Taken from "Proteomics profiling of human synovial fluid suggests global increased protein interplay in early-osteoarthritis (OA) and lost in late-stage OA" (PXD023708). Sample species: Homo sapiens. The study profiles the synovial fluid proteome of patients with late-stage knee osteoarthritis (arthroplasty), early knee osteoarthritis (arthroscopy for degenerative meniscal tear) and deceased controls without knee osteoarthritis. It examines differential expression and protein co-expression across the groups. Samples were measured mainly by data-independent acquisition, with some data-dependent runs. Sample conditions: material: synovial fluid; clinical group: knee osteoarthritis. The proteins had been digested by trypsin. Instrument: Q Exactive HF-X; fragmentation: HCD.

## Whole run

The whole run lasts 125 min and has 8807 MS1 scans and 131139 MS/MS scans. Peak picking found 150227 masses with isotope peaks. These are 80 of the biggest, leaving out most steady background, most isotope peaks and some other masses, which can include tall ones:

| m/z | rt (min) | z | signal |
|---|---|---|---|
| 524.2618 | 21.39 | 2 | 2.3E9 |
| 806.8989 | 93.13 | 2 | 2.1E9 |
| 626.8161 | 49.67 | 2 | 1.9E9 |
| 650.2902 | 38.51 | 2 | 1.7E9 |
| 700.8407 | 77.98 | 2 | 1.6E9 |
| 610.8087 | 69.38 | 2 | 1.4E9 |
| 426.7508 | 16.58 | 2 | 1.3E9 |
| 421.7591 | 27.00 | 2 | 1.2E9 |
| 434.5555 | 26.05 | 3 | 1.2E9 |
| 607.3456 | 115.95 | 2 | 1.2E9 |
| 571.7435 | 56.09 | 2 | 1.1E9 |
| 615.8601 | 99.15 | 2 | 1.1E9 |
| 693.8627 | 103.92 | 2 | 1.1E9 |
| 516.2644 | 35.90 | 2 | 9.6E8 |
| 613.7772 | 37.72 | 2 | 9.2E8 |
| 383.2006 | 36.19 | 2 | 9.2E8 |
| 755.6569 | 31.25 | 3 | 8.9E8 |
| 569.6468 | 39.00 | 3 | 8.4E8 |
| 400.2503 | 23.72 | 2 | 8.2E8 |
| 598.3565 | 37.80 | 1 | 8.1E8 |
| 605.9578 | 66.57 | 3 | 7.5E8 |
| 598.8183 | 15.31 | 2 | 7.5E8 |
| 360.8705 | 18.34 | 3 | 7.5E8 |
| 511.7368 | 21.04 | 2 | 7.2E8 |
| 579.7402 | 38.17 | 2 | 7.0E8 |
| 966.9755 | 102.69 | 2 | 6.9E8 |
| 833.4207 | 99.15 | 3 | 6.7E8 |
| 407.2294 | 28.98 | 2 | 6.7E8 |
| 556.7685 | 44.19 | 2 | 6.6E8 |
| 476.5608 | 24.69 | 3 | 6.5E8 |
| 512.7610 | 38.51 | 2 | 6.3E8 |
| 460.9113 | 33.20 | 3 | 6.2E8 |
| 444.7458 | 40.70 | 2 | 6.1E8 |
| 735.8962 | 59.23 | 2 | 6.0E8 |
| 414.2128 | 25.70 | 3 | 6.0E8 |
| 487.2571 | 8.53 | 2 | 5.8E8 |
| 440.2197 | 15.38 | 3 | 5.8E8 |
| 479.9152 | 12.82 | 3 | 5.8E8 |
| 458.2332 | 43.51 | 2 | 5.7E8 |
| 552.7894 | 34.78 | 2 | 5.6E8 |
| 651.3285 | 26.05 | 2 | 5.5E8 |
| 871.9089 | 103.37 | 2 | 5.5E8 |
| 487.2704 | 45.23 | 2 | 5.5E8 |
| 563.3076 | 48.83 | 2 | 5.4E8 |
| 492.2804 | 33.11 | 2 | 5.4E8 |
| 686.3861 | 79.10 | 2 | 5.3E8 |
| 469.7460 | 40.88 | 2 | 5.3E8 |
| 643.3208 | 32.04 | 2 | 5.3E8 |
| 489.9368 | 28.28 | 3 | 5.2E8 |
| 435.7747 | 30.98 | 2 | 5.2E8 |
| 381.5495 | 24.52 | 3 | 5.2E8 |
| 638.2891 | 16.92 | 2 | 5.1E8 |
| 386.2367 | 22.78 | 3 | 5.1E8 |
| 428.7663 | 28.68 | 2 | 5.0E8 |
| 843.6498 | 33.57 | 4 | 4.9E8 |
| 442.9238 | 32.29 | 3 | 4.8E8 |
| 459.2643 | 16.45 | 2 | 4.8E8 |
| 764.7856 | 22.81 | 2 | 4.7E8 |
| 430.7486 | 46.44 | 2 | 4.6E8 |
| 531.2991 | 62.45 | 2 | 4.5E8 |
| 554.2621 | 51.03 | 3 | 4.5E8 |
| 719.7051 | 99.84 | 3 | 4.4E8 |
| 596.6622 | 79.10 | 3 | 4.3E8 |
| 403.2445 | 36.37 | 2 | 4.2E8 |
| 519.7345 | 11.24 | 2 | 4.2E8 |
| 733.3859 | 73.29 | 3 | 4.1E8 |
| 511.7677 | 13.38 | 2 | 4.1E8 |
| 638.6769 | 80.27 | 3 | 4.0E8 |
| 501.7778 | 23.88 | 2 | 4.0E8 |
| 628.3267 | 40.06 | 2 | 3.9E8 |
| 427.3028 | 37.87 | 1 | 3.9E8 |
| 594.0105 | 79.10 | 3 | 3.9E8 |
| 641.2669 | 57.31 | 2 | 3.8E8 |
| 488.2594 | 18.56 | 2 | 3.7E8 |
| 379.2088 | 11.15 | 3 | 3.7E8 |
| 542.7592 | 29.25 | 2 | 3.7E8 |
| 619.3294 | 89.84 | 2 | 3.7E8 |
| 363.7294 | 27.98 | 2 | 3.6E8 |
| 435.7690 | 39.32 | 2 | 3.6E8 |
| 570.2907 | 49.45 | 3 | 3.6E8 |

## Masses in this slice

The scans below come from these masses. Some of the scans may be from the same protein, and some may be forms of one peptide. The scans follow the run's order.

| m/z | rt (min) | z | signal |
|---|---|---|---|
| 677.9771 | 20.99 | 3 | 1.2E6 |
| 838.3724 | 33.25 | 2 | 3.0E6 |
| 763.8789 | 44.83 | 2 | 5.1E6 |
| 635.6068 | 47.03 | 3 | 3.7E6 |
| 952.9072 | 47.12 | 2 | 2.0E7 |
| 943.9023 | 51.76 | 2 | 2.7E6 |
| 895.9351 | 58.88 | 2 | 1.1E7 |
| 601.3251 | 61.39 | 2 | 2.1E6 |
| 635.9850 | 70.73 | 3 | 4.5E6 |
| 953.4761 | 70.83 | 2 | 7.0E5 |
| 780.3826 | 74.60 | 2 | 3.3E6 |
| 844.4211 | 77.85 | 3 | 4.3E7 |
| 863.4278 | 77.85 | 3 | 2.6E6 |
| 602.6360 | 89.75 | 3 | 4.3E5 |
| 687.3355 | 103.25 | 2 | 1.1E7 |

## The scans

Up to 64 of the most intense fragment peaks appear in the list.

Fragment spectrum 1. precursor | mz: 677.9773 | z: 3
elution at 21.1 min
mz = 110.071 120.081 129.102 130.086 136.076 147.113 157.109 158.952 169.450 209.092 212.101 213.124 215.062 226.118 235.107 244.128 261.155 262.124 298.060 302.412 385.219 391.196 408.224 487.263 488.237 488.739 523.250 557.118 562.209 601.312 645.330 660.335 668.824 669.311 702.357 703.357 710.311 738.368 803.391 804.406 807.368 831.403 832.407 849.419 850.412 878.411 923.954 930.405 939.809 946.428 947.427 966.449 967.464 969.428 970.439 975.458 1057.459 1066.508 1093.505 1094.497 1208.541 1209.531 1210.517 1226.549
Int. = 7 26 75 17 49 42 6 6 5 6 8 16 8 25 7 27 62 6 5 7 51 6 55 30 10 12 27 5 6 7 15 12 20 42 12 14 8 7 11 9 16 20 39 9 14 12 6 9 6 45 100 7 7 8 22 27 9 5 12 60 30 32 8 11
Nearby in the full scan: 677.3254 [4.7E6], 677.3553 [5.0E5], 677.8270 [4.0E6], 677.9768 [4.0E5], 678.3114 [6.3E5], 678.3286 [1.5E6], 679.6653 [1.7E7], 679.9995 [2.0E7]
Candidate sequences:
1. KNNEGTYYSPNYNPQSR - 0.90
From: Ceruloplasmin (CP, P00450)
Annotated peaks: 487.26 = y4 | 601.31 = y5 | 878.41 = y7 | 975.46 = y8 | 488.24 = y8^2 | 807.37 = b7 | 970.44 = b8 | 1057.46 = b9 | 157.11 = y1-H2O | 1208.54 = y10-NH3 | 226.12 = b2-NH3 | 235.11 = b4-NH3^2 | 136.08 = imm. Y

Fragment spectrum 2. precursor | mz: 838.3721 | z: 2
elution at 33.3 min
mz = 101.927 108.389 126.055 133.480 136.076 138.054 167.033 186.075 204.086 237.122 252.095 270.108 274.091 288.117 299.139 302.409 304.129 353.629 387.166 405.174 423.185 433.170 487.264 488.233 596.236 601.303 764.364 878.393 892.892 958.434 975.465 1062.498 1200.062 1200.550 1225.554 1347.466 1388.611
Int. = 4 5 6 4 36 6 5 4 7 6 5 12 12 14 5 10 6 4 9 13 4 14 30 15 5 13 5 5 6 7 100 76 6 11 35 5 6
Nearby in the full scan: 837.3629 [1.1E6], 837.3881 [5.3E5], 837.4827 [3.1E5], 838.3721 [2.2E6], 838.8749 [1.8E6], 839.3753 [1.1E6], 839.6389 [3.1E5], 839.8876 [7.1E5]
Against scan 1, this peptide measures about 356.18 Da lighter. The peaks in common include that scan's y4, y5, y8 and y8^2.
Candidate sequences:
1. EGTYYSPNYNPQSR - 0.99
From: Ceruloplasmin (CP, P00450)
Annotated peaks: 487.26 = y4 | 601.30 = y5 | 764.36 = y6 | 975.47 = y8 | 488.23 = y8^2 | 1062.50 = y9 | 1225.55 = y10 | 1388.61 = y11 | 288.12 = b3 | 958.43 = y8-NH3 | 270.11 = b3-H2O | 433.17 = b4-H2O | 596.24 = b5-H2O | 136.08 = imm. Y

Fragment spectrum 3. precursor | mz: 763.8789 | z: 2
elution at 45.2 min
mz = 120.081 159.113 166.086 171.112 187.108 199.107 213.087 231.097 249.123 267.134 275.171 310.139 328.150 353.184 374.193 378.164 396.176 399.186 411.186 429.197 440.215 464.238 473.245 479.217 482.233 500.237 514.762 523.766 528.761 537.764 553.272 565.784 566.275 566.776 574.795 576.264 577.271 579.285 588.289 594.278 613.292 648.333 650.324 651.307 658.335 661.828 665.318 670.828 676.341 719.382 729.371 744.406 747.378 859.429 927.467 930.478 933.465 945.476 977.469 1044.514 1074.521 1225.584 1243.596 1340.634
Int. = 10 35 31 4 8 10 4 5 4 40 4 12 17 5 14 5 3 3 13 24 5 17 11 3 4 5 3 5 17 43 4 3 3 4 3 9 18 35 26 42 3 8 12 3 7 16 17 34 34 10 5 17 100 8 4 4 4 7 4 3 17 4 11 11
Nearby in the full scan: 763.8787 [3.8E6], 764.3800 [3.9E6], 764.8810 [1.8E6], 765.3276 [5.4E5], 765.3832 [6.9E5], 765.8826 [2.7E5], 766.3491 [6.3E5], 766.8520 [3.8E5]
Candidate sequences:
1. SVPPSASHVAPTETF - 0.95
From: Ceruloplasmin (CP, P00450)
Annotated peaks: 166.09 = y1 | 267.13 = y2 | 396.18 = y3 | 594.28 = y5 | 665.32 = y6 | 1243.60 = y12 | 670.83 = y13^2 | 187.11 = b2 | 249.12 = y2-H2O | 378.16 = y3-H2O | 479.22 = y4-H2O | 576.26 = y5-H2O | 1225.58 = y12-H2O | 613.29 = y12-H2O^2 | 661.83 = y13-H2O^2 | 159.11 = a2 | 310.14 = int. PTE-H2O | 328.15 = int. PTE | 353.18 = int. PPSA | 399.19 = int. APTE | 429.20 = int. PTET | 440.22 = int. PPSAS | 577.27 = int. PPSASH | 579.29 = int. PSASHV | 120.08 = imm. F

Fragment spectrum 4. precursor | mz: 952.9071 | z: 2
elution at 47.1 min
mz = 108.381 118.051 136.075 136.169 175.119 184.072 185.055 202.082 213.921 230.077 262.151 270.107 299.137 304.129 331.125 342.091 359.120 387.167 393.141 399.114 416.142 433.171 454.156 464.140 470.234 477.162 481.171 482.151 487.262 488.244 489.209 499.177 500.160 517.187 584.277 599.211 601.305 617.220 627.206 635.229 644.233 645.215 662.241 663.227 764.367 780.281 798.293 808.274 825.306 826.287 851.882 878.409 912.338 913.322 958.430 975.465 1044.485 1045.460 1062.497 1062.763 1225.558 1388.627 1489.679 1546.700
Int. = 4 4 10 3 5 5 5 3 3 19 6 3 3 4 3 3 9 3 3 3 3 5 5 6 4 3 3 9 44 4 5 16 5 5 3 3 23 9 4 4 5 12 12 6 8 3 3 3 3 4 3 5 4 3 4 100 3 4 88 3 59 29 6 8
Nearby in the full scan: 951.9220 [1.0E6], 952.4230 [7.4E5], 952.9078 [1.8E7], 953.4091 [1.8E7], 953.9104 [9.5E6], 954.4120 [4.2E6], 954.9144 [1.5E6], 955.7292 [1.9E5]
Relative to scan 1, this peptide measures about 127.11 Da lighter. Shared peaks include scan 1's y4, y5, y7 and y8.
Candidate sequences:
1. NN[Deamidated]EGTYYSPNYNPQSR - 0.90
2. N[Deamidated]NEGTYYSPNYNPQSR - 0.05
Positional isomers that this scan does not fully resolve.
From: Ceruloplasmin (CP, P00450)
Annotated peaks (first sequence): 175.12 = y1 | 262.15 = y2 | 487.26 = y4 | 601.31 = y5 | 764.37 = y6 | 878.41 = y7 | 975.47 = y8 | 1062.50 = y9 | 1225.56 = y10 | 1388.63 = y11 | 1489.68 = y12 | 1546.70 = y13 | 230.08 = b2 | 359.12 = b3 | 416.14 = b4 | 517.19 = b5 | 470.23 = y4-NH3 | 584.28 = y5-NH3 | 958.43 = y8-NH3 | 1044.49 = y9-H2O | 1045.46 = y9-NH3 | 342.09 = b3-NH3 | 399.11 = b4-NH3 | 499.18 = b5-H2O | 500.16 = b5-NH3 | 662.24 = b6-H2O | 663.23 = b6-NH3 | 825.31 = b7-H2O | 826.29 = b7-NH3 | 912.34 = b8-H2O | 913.32 = b8-NH3 | 202.08 = a2 | 331.13 = a3 | 299.14 = int. SPN | 489.21 = int. PNYN | 136.08 = imm. Y

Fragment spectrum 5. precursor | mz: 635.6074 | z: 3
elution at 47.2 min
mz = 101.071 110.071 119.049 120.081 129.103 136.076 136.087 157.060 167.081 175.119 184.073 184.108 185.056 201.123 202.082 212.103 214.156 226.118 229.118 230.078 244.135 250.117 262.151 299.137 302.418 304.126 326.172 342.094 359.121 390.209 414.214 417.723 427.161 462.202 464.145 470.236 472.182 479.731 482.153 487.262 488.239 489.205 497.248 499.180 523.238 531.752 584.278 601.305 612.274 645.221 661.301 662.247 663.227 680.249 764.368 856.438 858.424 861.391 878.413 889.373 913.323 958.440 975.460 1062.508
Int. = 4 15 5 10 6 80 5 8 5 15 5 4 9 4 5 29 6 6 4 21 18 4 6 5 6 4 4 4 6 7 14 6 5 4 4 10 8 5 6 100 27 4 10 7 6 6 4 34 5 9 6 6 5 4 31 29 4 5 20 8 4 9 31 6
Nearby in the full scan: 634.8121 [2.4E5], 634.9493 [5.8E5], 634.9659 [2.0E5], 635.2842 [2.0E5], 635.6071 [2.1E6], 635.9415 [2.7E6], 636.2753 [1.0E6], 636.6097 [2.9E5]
Same neutral mass as scan 4, in a different charge state and at about the same time. Recurring here: scan 4's y1, y2, y4, y5, y6, y7, y8 and y9.
Candidate sequences:
1. NN[Deamidated]EGTYYSPNYNPQSR - 0.70
2. N[Deamidated]NEGTYYSPNYNPQSR - 0.30
Positional isomers that this scan does not fully resolve.
From: Ceruloplasmin (CP, P00450)
Annotated peaks (first sequence): 175.12 = y1 | 262.15 = y2 | 390.21 = y3 | 487.26 = y4 | 244.14 = y4^2 | 601.31 = y5 | 764.37 = y6 | 878.41 = y7 | 975.46 = y8 | 488.24 = y8^2 | 1062.51 = y9 | 531.75 = y9^2 | 230.08 = b2 | 359.12 = b3 | 680.25 = b6 | 470.24 = y4-NH3 | 584.28 = y5-NH3 | 861.39 = y7-NH3 | 958.44 = y8-NH3 | 523.24 = y9-NH3^2 | 342.09 = b3-NH3 | 499.18 = b5-H2O | 662.25 = b6-H2O | 663.23 = b6-NH3 | 913.32 = b8-NH3 | 202.08 = a2 | 184.11 = int. PN-CO | 212.10 = int. PN | 226.12 = int. PQ | 299.14 = int. SPN | 101.07 = imm. Q | 136.08 = imm. Y

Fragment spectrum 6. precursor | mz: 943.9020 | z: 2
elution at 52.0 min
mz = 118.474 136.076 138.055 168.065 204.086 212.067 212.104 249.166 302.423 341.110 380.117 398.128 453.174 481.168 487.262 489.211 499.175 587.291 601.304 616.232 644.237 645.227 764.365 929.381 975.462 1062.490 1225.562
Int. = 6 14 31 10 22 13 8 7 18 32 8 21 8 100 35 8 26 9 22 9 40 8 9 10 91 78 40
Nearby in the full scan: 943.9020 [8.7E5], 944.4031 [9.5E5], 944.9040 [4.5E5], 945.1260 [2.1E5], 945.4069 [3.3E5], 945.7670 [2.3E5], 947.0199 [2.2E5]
Candidate sequences:
1. N[Ammonia-loss]NEGTYYSPNYNPQSR - 0.35
2. NN[Ammonia-loss]EGTYYSPNYNPQSR - 0.35
Positional isomers that this scan does not fully resolve.
From: Ceruloplasmin (CP, P00450), if the peptide is right
Annotated peaks (first sequence): 487.26 = y4 | 601.30 = y5 | 764.37 = y6 | 975.46 = y8 | 1062.49 = y9 | 1225.56 = y10 | 212.07 = b2 | 341.11 = b3 | 398.13 = b4 | 499.18 = b5 | 380.12 = b4-H2O | 481.17 = b5-H2O | 644.24 = b6-H2O | 645.23 = b6-NH3 | 212.10 = int. PN | 489.21 = int. PNYN | 136.08 = imm. Y

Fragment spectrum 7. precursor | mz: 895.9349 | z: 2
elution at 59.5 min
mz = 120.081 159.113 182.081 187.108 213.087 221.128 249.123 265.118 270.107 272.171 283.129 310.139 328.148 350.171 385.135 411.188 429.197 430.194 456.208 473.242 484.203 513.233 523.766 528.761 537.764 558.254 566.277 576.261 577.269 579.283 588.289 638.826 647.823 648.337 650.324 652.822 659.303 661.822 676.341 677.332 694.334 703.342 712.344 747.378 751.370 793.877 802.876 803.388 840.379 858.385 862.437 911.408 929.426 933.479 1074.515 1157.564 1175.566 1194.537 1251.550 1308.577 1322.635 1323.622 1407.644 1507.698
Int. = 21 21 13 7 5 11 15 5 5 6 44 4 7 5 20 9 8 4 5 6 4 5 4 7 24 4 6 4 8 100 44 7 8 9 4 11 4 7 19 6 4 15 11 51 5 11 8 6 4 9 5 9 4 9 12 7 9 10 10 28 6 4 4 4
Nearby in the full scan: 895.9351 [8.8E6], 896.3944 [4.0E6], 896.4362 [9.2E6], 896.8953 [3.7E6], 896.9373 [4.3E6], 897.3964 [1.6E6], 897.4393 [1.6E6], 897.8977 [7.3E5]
Relative to scan 3, this peptide measures about 264.11 Da heavier. Recurring here: scan 3's b2. Shifted by that mass, divided by the ion's charge: that scan's y1 to 430.19 (y3 here), y5 to 858.39 (y7 here), y6 to 929.43 (y8 here), y12 to 1507.70 (y14 here), y13^2 to 802.88 (y15^2 here).
Candidate sequences:
1. SVPPSASHVAPTETFTY - 0.98
From: Ceruloplasmin (CP, P00450)
Annotated peaks: 182.08 = y1 | 283.13 = y2 | 430.19 = y3 | 858.39 = y7 | 929.43 = y8 | 1323.62 = y12 | 1507.70 = y14 | 802.88 = y15^2 | 187.11 = b2 | 862.44 = b9 | 933.48 = b10 | 265.12 = y2-H2O | 513.23 = y4-H2O | 840.38 = y7-H2O | 911.41 = y8-H2O | 793.88 = y15-H2O^2 | 159.11 = a2 | 310.14 = int. PTE-H2O | 328.15 = int. PTE | 350.17 = int. TFT | 429.20 = int. PTET | 577.27 = int. PPSASH | 120.08 = imm. F

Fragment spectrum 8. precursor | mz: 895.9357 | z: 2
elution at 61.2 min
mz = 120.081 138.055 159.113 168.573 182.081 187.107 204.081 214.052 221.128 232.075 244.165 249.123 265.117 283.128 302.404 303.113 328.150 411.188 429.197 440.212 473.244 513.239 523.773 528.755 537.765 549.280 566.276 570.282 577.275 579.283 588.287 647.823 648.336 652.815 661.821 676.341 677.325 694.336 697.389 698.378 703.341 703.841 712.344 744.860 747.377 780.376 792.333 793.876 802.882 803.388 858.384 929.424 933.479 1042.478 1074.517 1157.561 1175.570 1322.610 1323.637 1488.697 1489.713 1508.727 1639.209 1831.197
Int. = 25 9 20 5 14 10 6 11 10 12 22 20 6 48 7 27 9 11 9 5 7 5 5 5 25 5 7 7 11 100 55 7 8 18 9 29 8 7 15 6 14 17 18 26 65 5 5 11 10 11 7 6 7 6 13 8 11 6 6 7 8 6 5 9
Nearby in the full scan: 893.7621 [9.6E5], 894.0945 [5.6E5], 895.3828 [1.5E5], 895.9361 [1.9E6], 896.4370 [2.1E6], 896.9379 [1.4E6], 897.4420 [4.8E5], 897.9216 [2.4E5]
Same precursor as scan 7, but 2 min later. The peaks in common include that scan's b2, b10, y1, y2, y7, y8, y12 and y15^2.
Candidate sequences:
1. SVPPSASHVAPTETFTY - 0.75
From: Ceruloplasmin (CP, P00450), if the peptide is right
Annotated peaks: 182.08 = y1 | 283.13 = y2 | 858.38 = y7 | 929.42 = y8 | 1323.64 = y12 | 802.88 = y15^2 | 187.11 = b2 | 933.48 = b10 | 1508.73 = b15 | 265.12 = y2-H2O | 513.24 = y4-H2O | 1489.71 = y14-H2O | 793.88 = y15-H2O^2 | 159.11 = a2 | 328.15 = int. PTE | 429.20 = int. PTET | 440.21 = int. PPSAS | 577.28 = int. PPSASH | 120.08 = imm. F | 803.39 = y15^2 M+1

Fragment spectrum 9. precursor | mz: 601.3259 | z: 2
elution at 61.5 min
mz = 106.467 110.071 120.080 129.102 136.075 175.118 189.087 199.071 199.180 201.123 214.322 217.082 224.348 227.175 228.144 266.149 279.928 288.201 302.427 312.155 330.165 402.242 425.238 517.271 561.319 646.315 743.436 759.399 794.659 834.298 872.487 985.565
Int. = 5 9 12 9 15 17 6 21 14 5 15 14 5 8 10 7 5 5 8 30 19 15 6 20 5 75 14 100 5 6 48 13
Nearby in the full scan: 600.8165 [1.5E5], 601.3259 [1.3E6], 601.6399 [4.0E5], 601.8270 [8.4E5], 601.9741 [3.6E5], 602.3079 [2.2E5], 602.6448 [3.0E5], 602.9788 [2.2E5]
Candidate sequences:
1. ESLLLEDNIR - 0.99
From: Ceruloplasmin (CP, P00450)
Annotated peaks: 175.12 = y1 | 288.20 = y2 | 402.24 = y3 | 517.27 = y4 | 646.32 = y5 | 759.40 = y6 | 872.49 = y7 | 985.57 = y8 | 217.08 = b2 | 330.17 = b3 | 199.07 = b2-H2O | 312.16 = b3-H2O | 425.24 = b4-H2O | 189.09 = a2 | 199.18 = int. LL-CO | 201.12 = int. SL | 227.18 = int. LL

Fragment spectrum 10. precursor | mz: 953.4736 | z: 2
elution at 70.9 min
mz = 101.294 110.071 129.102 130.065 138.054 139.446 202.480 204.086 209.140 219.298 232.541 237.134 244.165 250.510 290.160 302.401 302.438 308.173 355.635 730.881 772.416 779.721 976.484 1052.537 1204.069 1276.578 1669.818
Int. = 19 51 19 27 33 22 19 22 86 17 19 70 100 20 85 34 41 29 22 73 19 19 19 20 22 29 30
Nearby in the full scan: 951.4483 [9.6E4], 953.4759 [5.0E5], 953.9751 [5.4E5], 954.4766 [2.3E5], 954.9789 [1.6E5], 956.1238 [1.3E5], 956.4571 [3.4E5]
Candidate sequences:
1. HVAPTETFTYEWTVPK - 0.90
From: Ceruloplasmin (CP, P00450)
Annotated peaks: 244.17 = y2 | 1669.82 = y14 | 237.13 = b2 | 308.17 = b3 | 1276.58 = b11 | 129.10 = y1-H2O | 290.16 = b3-H2O | 209.14 = a2 | 110.07 = imm. H

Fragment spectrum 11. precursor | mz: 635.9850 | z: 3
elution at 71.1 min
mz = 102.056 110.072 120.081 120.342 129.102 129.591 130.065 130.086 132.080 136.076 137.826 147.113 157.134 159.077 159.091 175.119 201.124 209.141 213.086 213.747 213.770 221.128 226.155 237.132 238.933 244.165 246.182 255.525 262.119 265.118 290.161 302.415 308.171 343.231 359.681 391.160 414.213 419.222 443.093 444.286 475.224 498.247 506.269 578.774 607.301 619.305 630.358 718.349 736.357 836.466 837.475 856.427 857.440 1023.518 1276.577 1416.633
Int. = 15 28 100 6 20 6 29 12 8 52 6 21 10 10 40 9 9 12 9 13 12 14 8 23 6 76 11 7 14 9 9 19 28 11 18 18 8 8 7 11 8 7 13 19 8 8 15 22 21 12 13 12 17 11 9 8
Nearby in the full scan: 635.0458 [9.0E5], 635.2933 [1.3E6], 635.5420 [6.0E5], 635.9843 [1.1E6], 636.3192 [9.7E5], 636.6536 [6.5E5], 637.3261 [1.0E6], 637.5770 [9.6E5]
The same neutral mass as scan 10, at another charge and at about the same time. The peaks in common include scan 10's b2, b3, b11 and y2.
Candidate sequences:
1. HVAPTETFTYEWTVPK - 0.99
From: Ceruloplasmin (CP, P00450)
Annotated peaks: 147.11 = y1 | 244.17 = y2 | 343.23 = y3 | 444.29 = y4 | 630.36 = y5 | 1023.52 = y8 | 237.13 = b2 | 308.17 = b3 | 506.27 = b5 | 736.36 = b7 | 1276.58 = b11 | 129.10 = y1-H2O | 130.09 = y1-NH3 | 226.16 = y2-H2O | 290.16 = b3-H2O | 718.35 = b7-H2O | 359.68 = b7-H2O^2 | 209.14 = a2 | 201.12 = int. TV | 265.12 = int. TY | 102.06 = imm. E | 110.07 = imm. H | 120.08 = imm. F | 136.08 = imm. Y | 159.09 = imm. W

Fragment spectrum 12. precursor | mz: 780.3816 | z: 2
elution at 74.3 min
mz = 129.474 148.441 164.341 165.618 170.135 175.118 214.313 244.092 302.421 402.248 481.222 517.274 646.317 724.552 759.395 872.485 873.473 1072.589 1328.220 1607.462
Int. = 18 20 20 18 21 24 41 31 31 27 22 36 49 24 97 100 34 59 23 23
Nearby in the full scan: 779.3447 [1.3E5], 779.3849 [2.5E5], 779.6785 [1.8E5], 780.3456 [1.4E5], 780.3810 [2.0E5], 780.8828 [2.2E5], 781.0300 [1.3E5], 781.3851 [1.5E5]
Against scan 9, this peptide measures about 358.11 Da heavier. Recurring here: scan 9's y1, y3, y4, y5, y6 and y7.
Candidate sequences:
1. DENESLLLEDNIR - 0.99
From: Ceruloplasmin (CP, P00450)
Annotated peaks: 175.12 = y1 | 402.25 = y3 | 517.27 = y4 | 646.32 = y5 | 759.40 = y6 | 872.49 = y7 | 1072.59 = y9 | 244.09 = int. EN

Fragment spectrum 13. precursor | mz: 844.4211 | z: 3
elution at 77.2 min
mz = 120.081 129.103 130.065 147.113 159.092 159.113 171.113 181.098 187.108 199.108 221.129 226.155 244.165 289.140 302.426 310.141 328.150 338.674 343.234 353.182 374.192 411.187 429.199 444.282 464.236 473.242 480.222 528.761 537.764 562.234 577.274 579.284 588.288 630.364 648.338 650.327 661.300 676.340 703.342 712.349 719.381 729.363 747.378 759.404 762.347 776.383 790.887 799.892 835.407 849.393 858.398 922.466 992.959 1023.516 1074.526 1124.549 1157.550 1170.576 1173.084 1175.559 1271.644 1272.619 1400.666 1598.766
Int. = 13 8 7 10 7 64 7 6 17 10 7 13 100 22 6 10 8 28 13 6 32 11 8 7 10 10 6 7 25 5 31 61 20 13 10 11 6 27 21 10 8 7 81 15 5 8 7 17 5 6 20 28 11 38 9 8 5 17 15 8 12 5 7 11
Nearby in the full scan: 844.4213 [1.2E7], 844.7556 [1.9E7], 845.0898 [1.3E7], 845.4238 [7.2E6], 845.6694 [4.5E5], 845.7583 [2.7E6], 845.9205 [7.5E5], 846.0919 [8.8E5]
Relative to scan 11, the neutral mass is about 625.31 Da heavier. Recurring here: that scan's y1, y2, y3, y4, y5 and y8.
Candidate sequences:
1. SVPPSASHVAPTETFTYEWTVPK - 0.98
From: Ceruloplasmin (CP, P00450)
Annotated peaks: 147.11 = y1 | 244.17 = y2 | 343.23 = y3 | 444.28 = y4 | 630.36 = y5 | 759.40 = y6 | 922.47 = y7 | 1023.52 = y8 | 1170.58 = y9 | 1400.67 = y11 | 1598.77 = y13 | 799.89 = y13^2 | 835.41 = y14^2 | 1124.55 = y20^2 | 1173.08 = y21^2 | 187.11 = b2 | 129.10 = y1-H2O | 226.16 = y2-H2O | 790.89 = y13-H2O^2 | 159.11 = a2 | 171.11 = int. VA | 181.10 = int. PT-H2O | 199.11 = int. PT | 310.14 = int. PTE-H2O | 328.15 = int. PTE | 353.18 = int. PPSA | 429.20 = int. PTET | 480.22 = int. PSASH | 577.27 = int. PPSASH | 579.28 = int. PSASHV | 120.08 = imm. F | 159.09 = imm. W

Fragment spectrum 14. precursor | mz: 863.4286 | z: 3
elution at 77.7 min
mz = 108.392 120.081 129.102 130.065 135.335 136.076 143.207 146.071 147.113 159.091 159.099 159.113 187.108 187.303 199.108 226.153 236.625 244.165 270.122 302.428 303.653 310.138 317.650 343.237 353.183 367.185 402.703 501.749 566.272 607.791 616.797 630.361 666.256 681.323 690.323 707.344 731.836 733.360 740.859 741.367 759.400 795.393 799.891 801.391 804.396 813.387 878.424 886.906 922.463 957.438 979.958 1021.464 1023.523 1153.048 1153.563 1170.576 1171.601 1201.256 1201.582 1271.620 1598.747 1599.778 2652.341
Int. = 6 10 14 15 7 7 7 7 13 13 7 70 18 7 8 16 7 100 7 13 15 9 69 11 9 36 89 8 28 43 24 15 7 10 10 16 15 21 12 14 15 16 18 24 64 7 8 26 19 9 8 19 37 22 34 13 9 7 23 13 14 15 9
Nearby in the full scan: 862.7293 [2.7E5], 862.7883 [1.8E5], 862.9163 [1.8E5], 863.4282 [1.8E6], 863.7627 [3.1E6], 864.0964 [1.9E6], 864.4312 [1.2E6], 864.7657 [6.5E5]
Relative to scan 13, the neutral mass is about 57.02 Da heavier. Recurring here: scan 13's y3, y5, y6, y7, y8, y9, y13 and y13^2. Moved by the same mass, divided by the ion's charge: that scan's y20^2 to 1153.05, y21^2 to 1201.58.
Candidate sequences:
1. SVPPSASH[Carbamidomethyl]VAPTETFTYEWTVPK - 0.65
From: Ceruloplasmin (CP, P00450), if the peptide is right
Annotated peaks: 147.11 = y1 | 244.17 = y2 | 343.24 = y3 | 630.36 = y5 | 759.40 = y6 | 922.46 = y7 | 1023.52 = y8 | 1170.58 = y9 | 1271.62 = y10 | 1598.75 = y13 | 799.89 = y13^2 | 1153.05 = y20^2 | 1201.58 = y21^2 | 801.39 = y21^3 | 187.11 = b2 | 979.96 = b18^2 | 129.10 = y1-H2O | 226.15 = y2-H2O | 1153.56 = y9-NH3 | 159.11 = a2 | 353.18 = int. PPSA | 120.08 = imm. F | 136.08 = imm. Y | 159.09 = imm. W

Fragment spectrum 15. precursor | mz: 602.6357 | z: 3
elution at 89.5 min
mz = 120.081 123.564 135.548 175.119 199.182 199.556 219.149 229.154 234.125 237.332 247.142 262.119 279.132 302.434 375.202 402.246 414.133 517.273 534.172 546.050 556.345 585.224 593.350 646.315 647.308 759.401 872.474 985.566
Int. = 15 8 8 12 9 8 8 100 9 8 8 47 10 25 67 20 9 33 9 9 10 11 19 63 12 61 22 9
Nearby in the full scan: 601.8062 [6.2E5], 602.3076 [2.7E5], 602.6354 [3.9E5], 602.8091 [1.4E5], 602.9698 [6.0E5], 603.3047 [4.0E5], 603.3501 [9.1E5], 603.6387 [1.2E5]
Compared with scan 12, this peptide measures about 246.14 Da heavier. The peaks in common include scan 12's y1, y3, y4, y5, y6 and y7.
Candidate sequences:
1. VFDENESLLLEDNIR - 0.99
From: Ceruloplasmin (CP, P00450)
Annotated peaks: 175.12 = y1 | 402.25 = y3 | 517.27 = y4 | 646.32 = y5 | 759.40 = y6 | 872.47 = y7 | 985.57 = y8 | 247.14 = b2 | 219.15 = a2 | 120.08 = imm. F

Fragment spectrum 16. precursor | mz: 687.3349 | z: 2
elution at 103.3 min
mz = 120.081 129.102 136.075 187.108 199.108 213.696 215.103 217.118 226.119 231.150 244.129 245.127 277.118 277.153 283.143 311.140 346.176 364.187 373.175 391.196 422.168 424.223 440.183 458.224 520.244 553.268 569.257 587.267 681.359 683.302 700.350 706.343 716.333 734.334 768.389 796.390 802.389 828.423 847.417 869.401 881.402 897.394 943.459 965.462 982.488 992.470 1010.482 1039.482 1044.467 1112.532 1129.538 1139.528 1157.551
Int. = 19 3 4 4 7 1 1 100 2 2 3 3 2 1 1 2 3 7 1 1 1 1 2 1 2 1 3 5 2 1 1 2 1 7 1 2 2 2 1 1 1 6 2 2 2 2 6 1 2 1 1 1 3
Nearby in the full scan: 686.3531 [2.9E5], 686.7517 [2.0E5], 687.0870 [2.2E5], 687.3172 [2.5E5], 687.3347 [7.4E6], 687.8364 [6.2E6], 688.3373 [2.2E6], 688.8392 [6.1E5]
Candidate sequences:
1. DVDKEFYLFPT - 0.99
From: Ceruloplasmin (CP, P00450)
Annotated peaks: 217.12 = y2 | 364.19 = y3 | 215.10 = b2 | 458.22 = b4 | 587.27 = b5 | 734.33 = b6 | 897.39 = b7 | 1010.48 = b8 | 1157.55 = b9 | 199.11 = y2-H2O | 346.18 = y3-H2O | 569.26 = b5-H2O | 992.47 = b8-H2O | 187.11 = a2 | 706.34 = a6 | 869.40 = a7 | 982.49 = a8 | 244.13 = int. DK | 245.13 = int. FP | 277.12 = int. EF | 277.15 = int. YL | 283.14 = int. FY-CO | 311.14 = int. FY | 422.17 = int. EFY-H2O | 424.22 = int. FYL | 440.18 = int. EFY | 553.27 = int. EFYL | 120.08 = imm. F | 136.08 = imm. Y

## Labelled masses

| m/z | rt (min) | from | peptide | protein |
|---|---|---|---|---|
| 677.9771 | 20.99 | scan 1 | KNNEGTYYSPNYNPQSR | CP |
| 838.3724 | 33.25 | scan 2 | EGTYYSPNYNPQSR | CP |
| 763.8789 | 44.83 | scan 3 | SVPPSASHVAPTETF | CP |
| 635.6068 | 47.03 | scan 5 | NN[Deamidated]EGTYYSPNYNPQSR (site uncertain) | CP |
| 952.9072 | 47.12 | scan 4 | NN[Deamidated]EGTYYSPNYNPQSR (site uncertain) | CP |
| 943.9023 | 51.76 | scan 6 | N[Ammonia-loss]NEGTYYSPNYNPQSR (only a guess) | CP, if the peptide is right |
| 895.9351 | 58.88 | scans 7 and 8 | SVPPSASHVAPTETFTY | CP |
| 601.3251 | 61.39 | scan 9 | ESLLLEDNIR | CP |
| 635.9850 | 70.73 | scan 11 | HVAPTETFTYEWTVPK | CP |
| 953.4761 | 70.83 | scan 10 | HVAPTETFTYEWTVPK | CP |
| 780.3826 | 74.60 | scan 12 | DENESLLLEDNIR | CP |
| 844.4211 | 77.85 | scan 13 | SVPPSASHVAPTETFTYEWTVPK | CP |
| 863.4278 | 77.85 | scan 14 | SVPPSASH[Carbamidomethyl]VAPTETFTYEWTVPK (uncertain) | CP, if the peptide is right |
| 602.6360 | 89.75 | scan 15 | VFDENESLLLEDNIR | CP |
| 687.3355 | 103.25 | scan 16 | DVDKEFYLFPT | CP |

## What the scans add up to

- Scans 1, 2, 3, 4, 5, 7, 9, 10, 11, 12, 13, 15 and 16: 11 peptides of Ceruloplasmin (CP, P00450). These scans cover residues 484-523 and 573-598 of its 1065 residues. Scans 6, 8 and 14 may belong here too.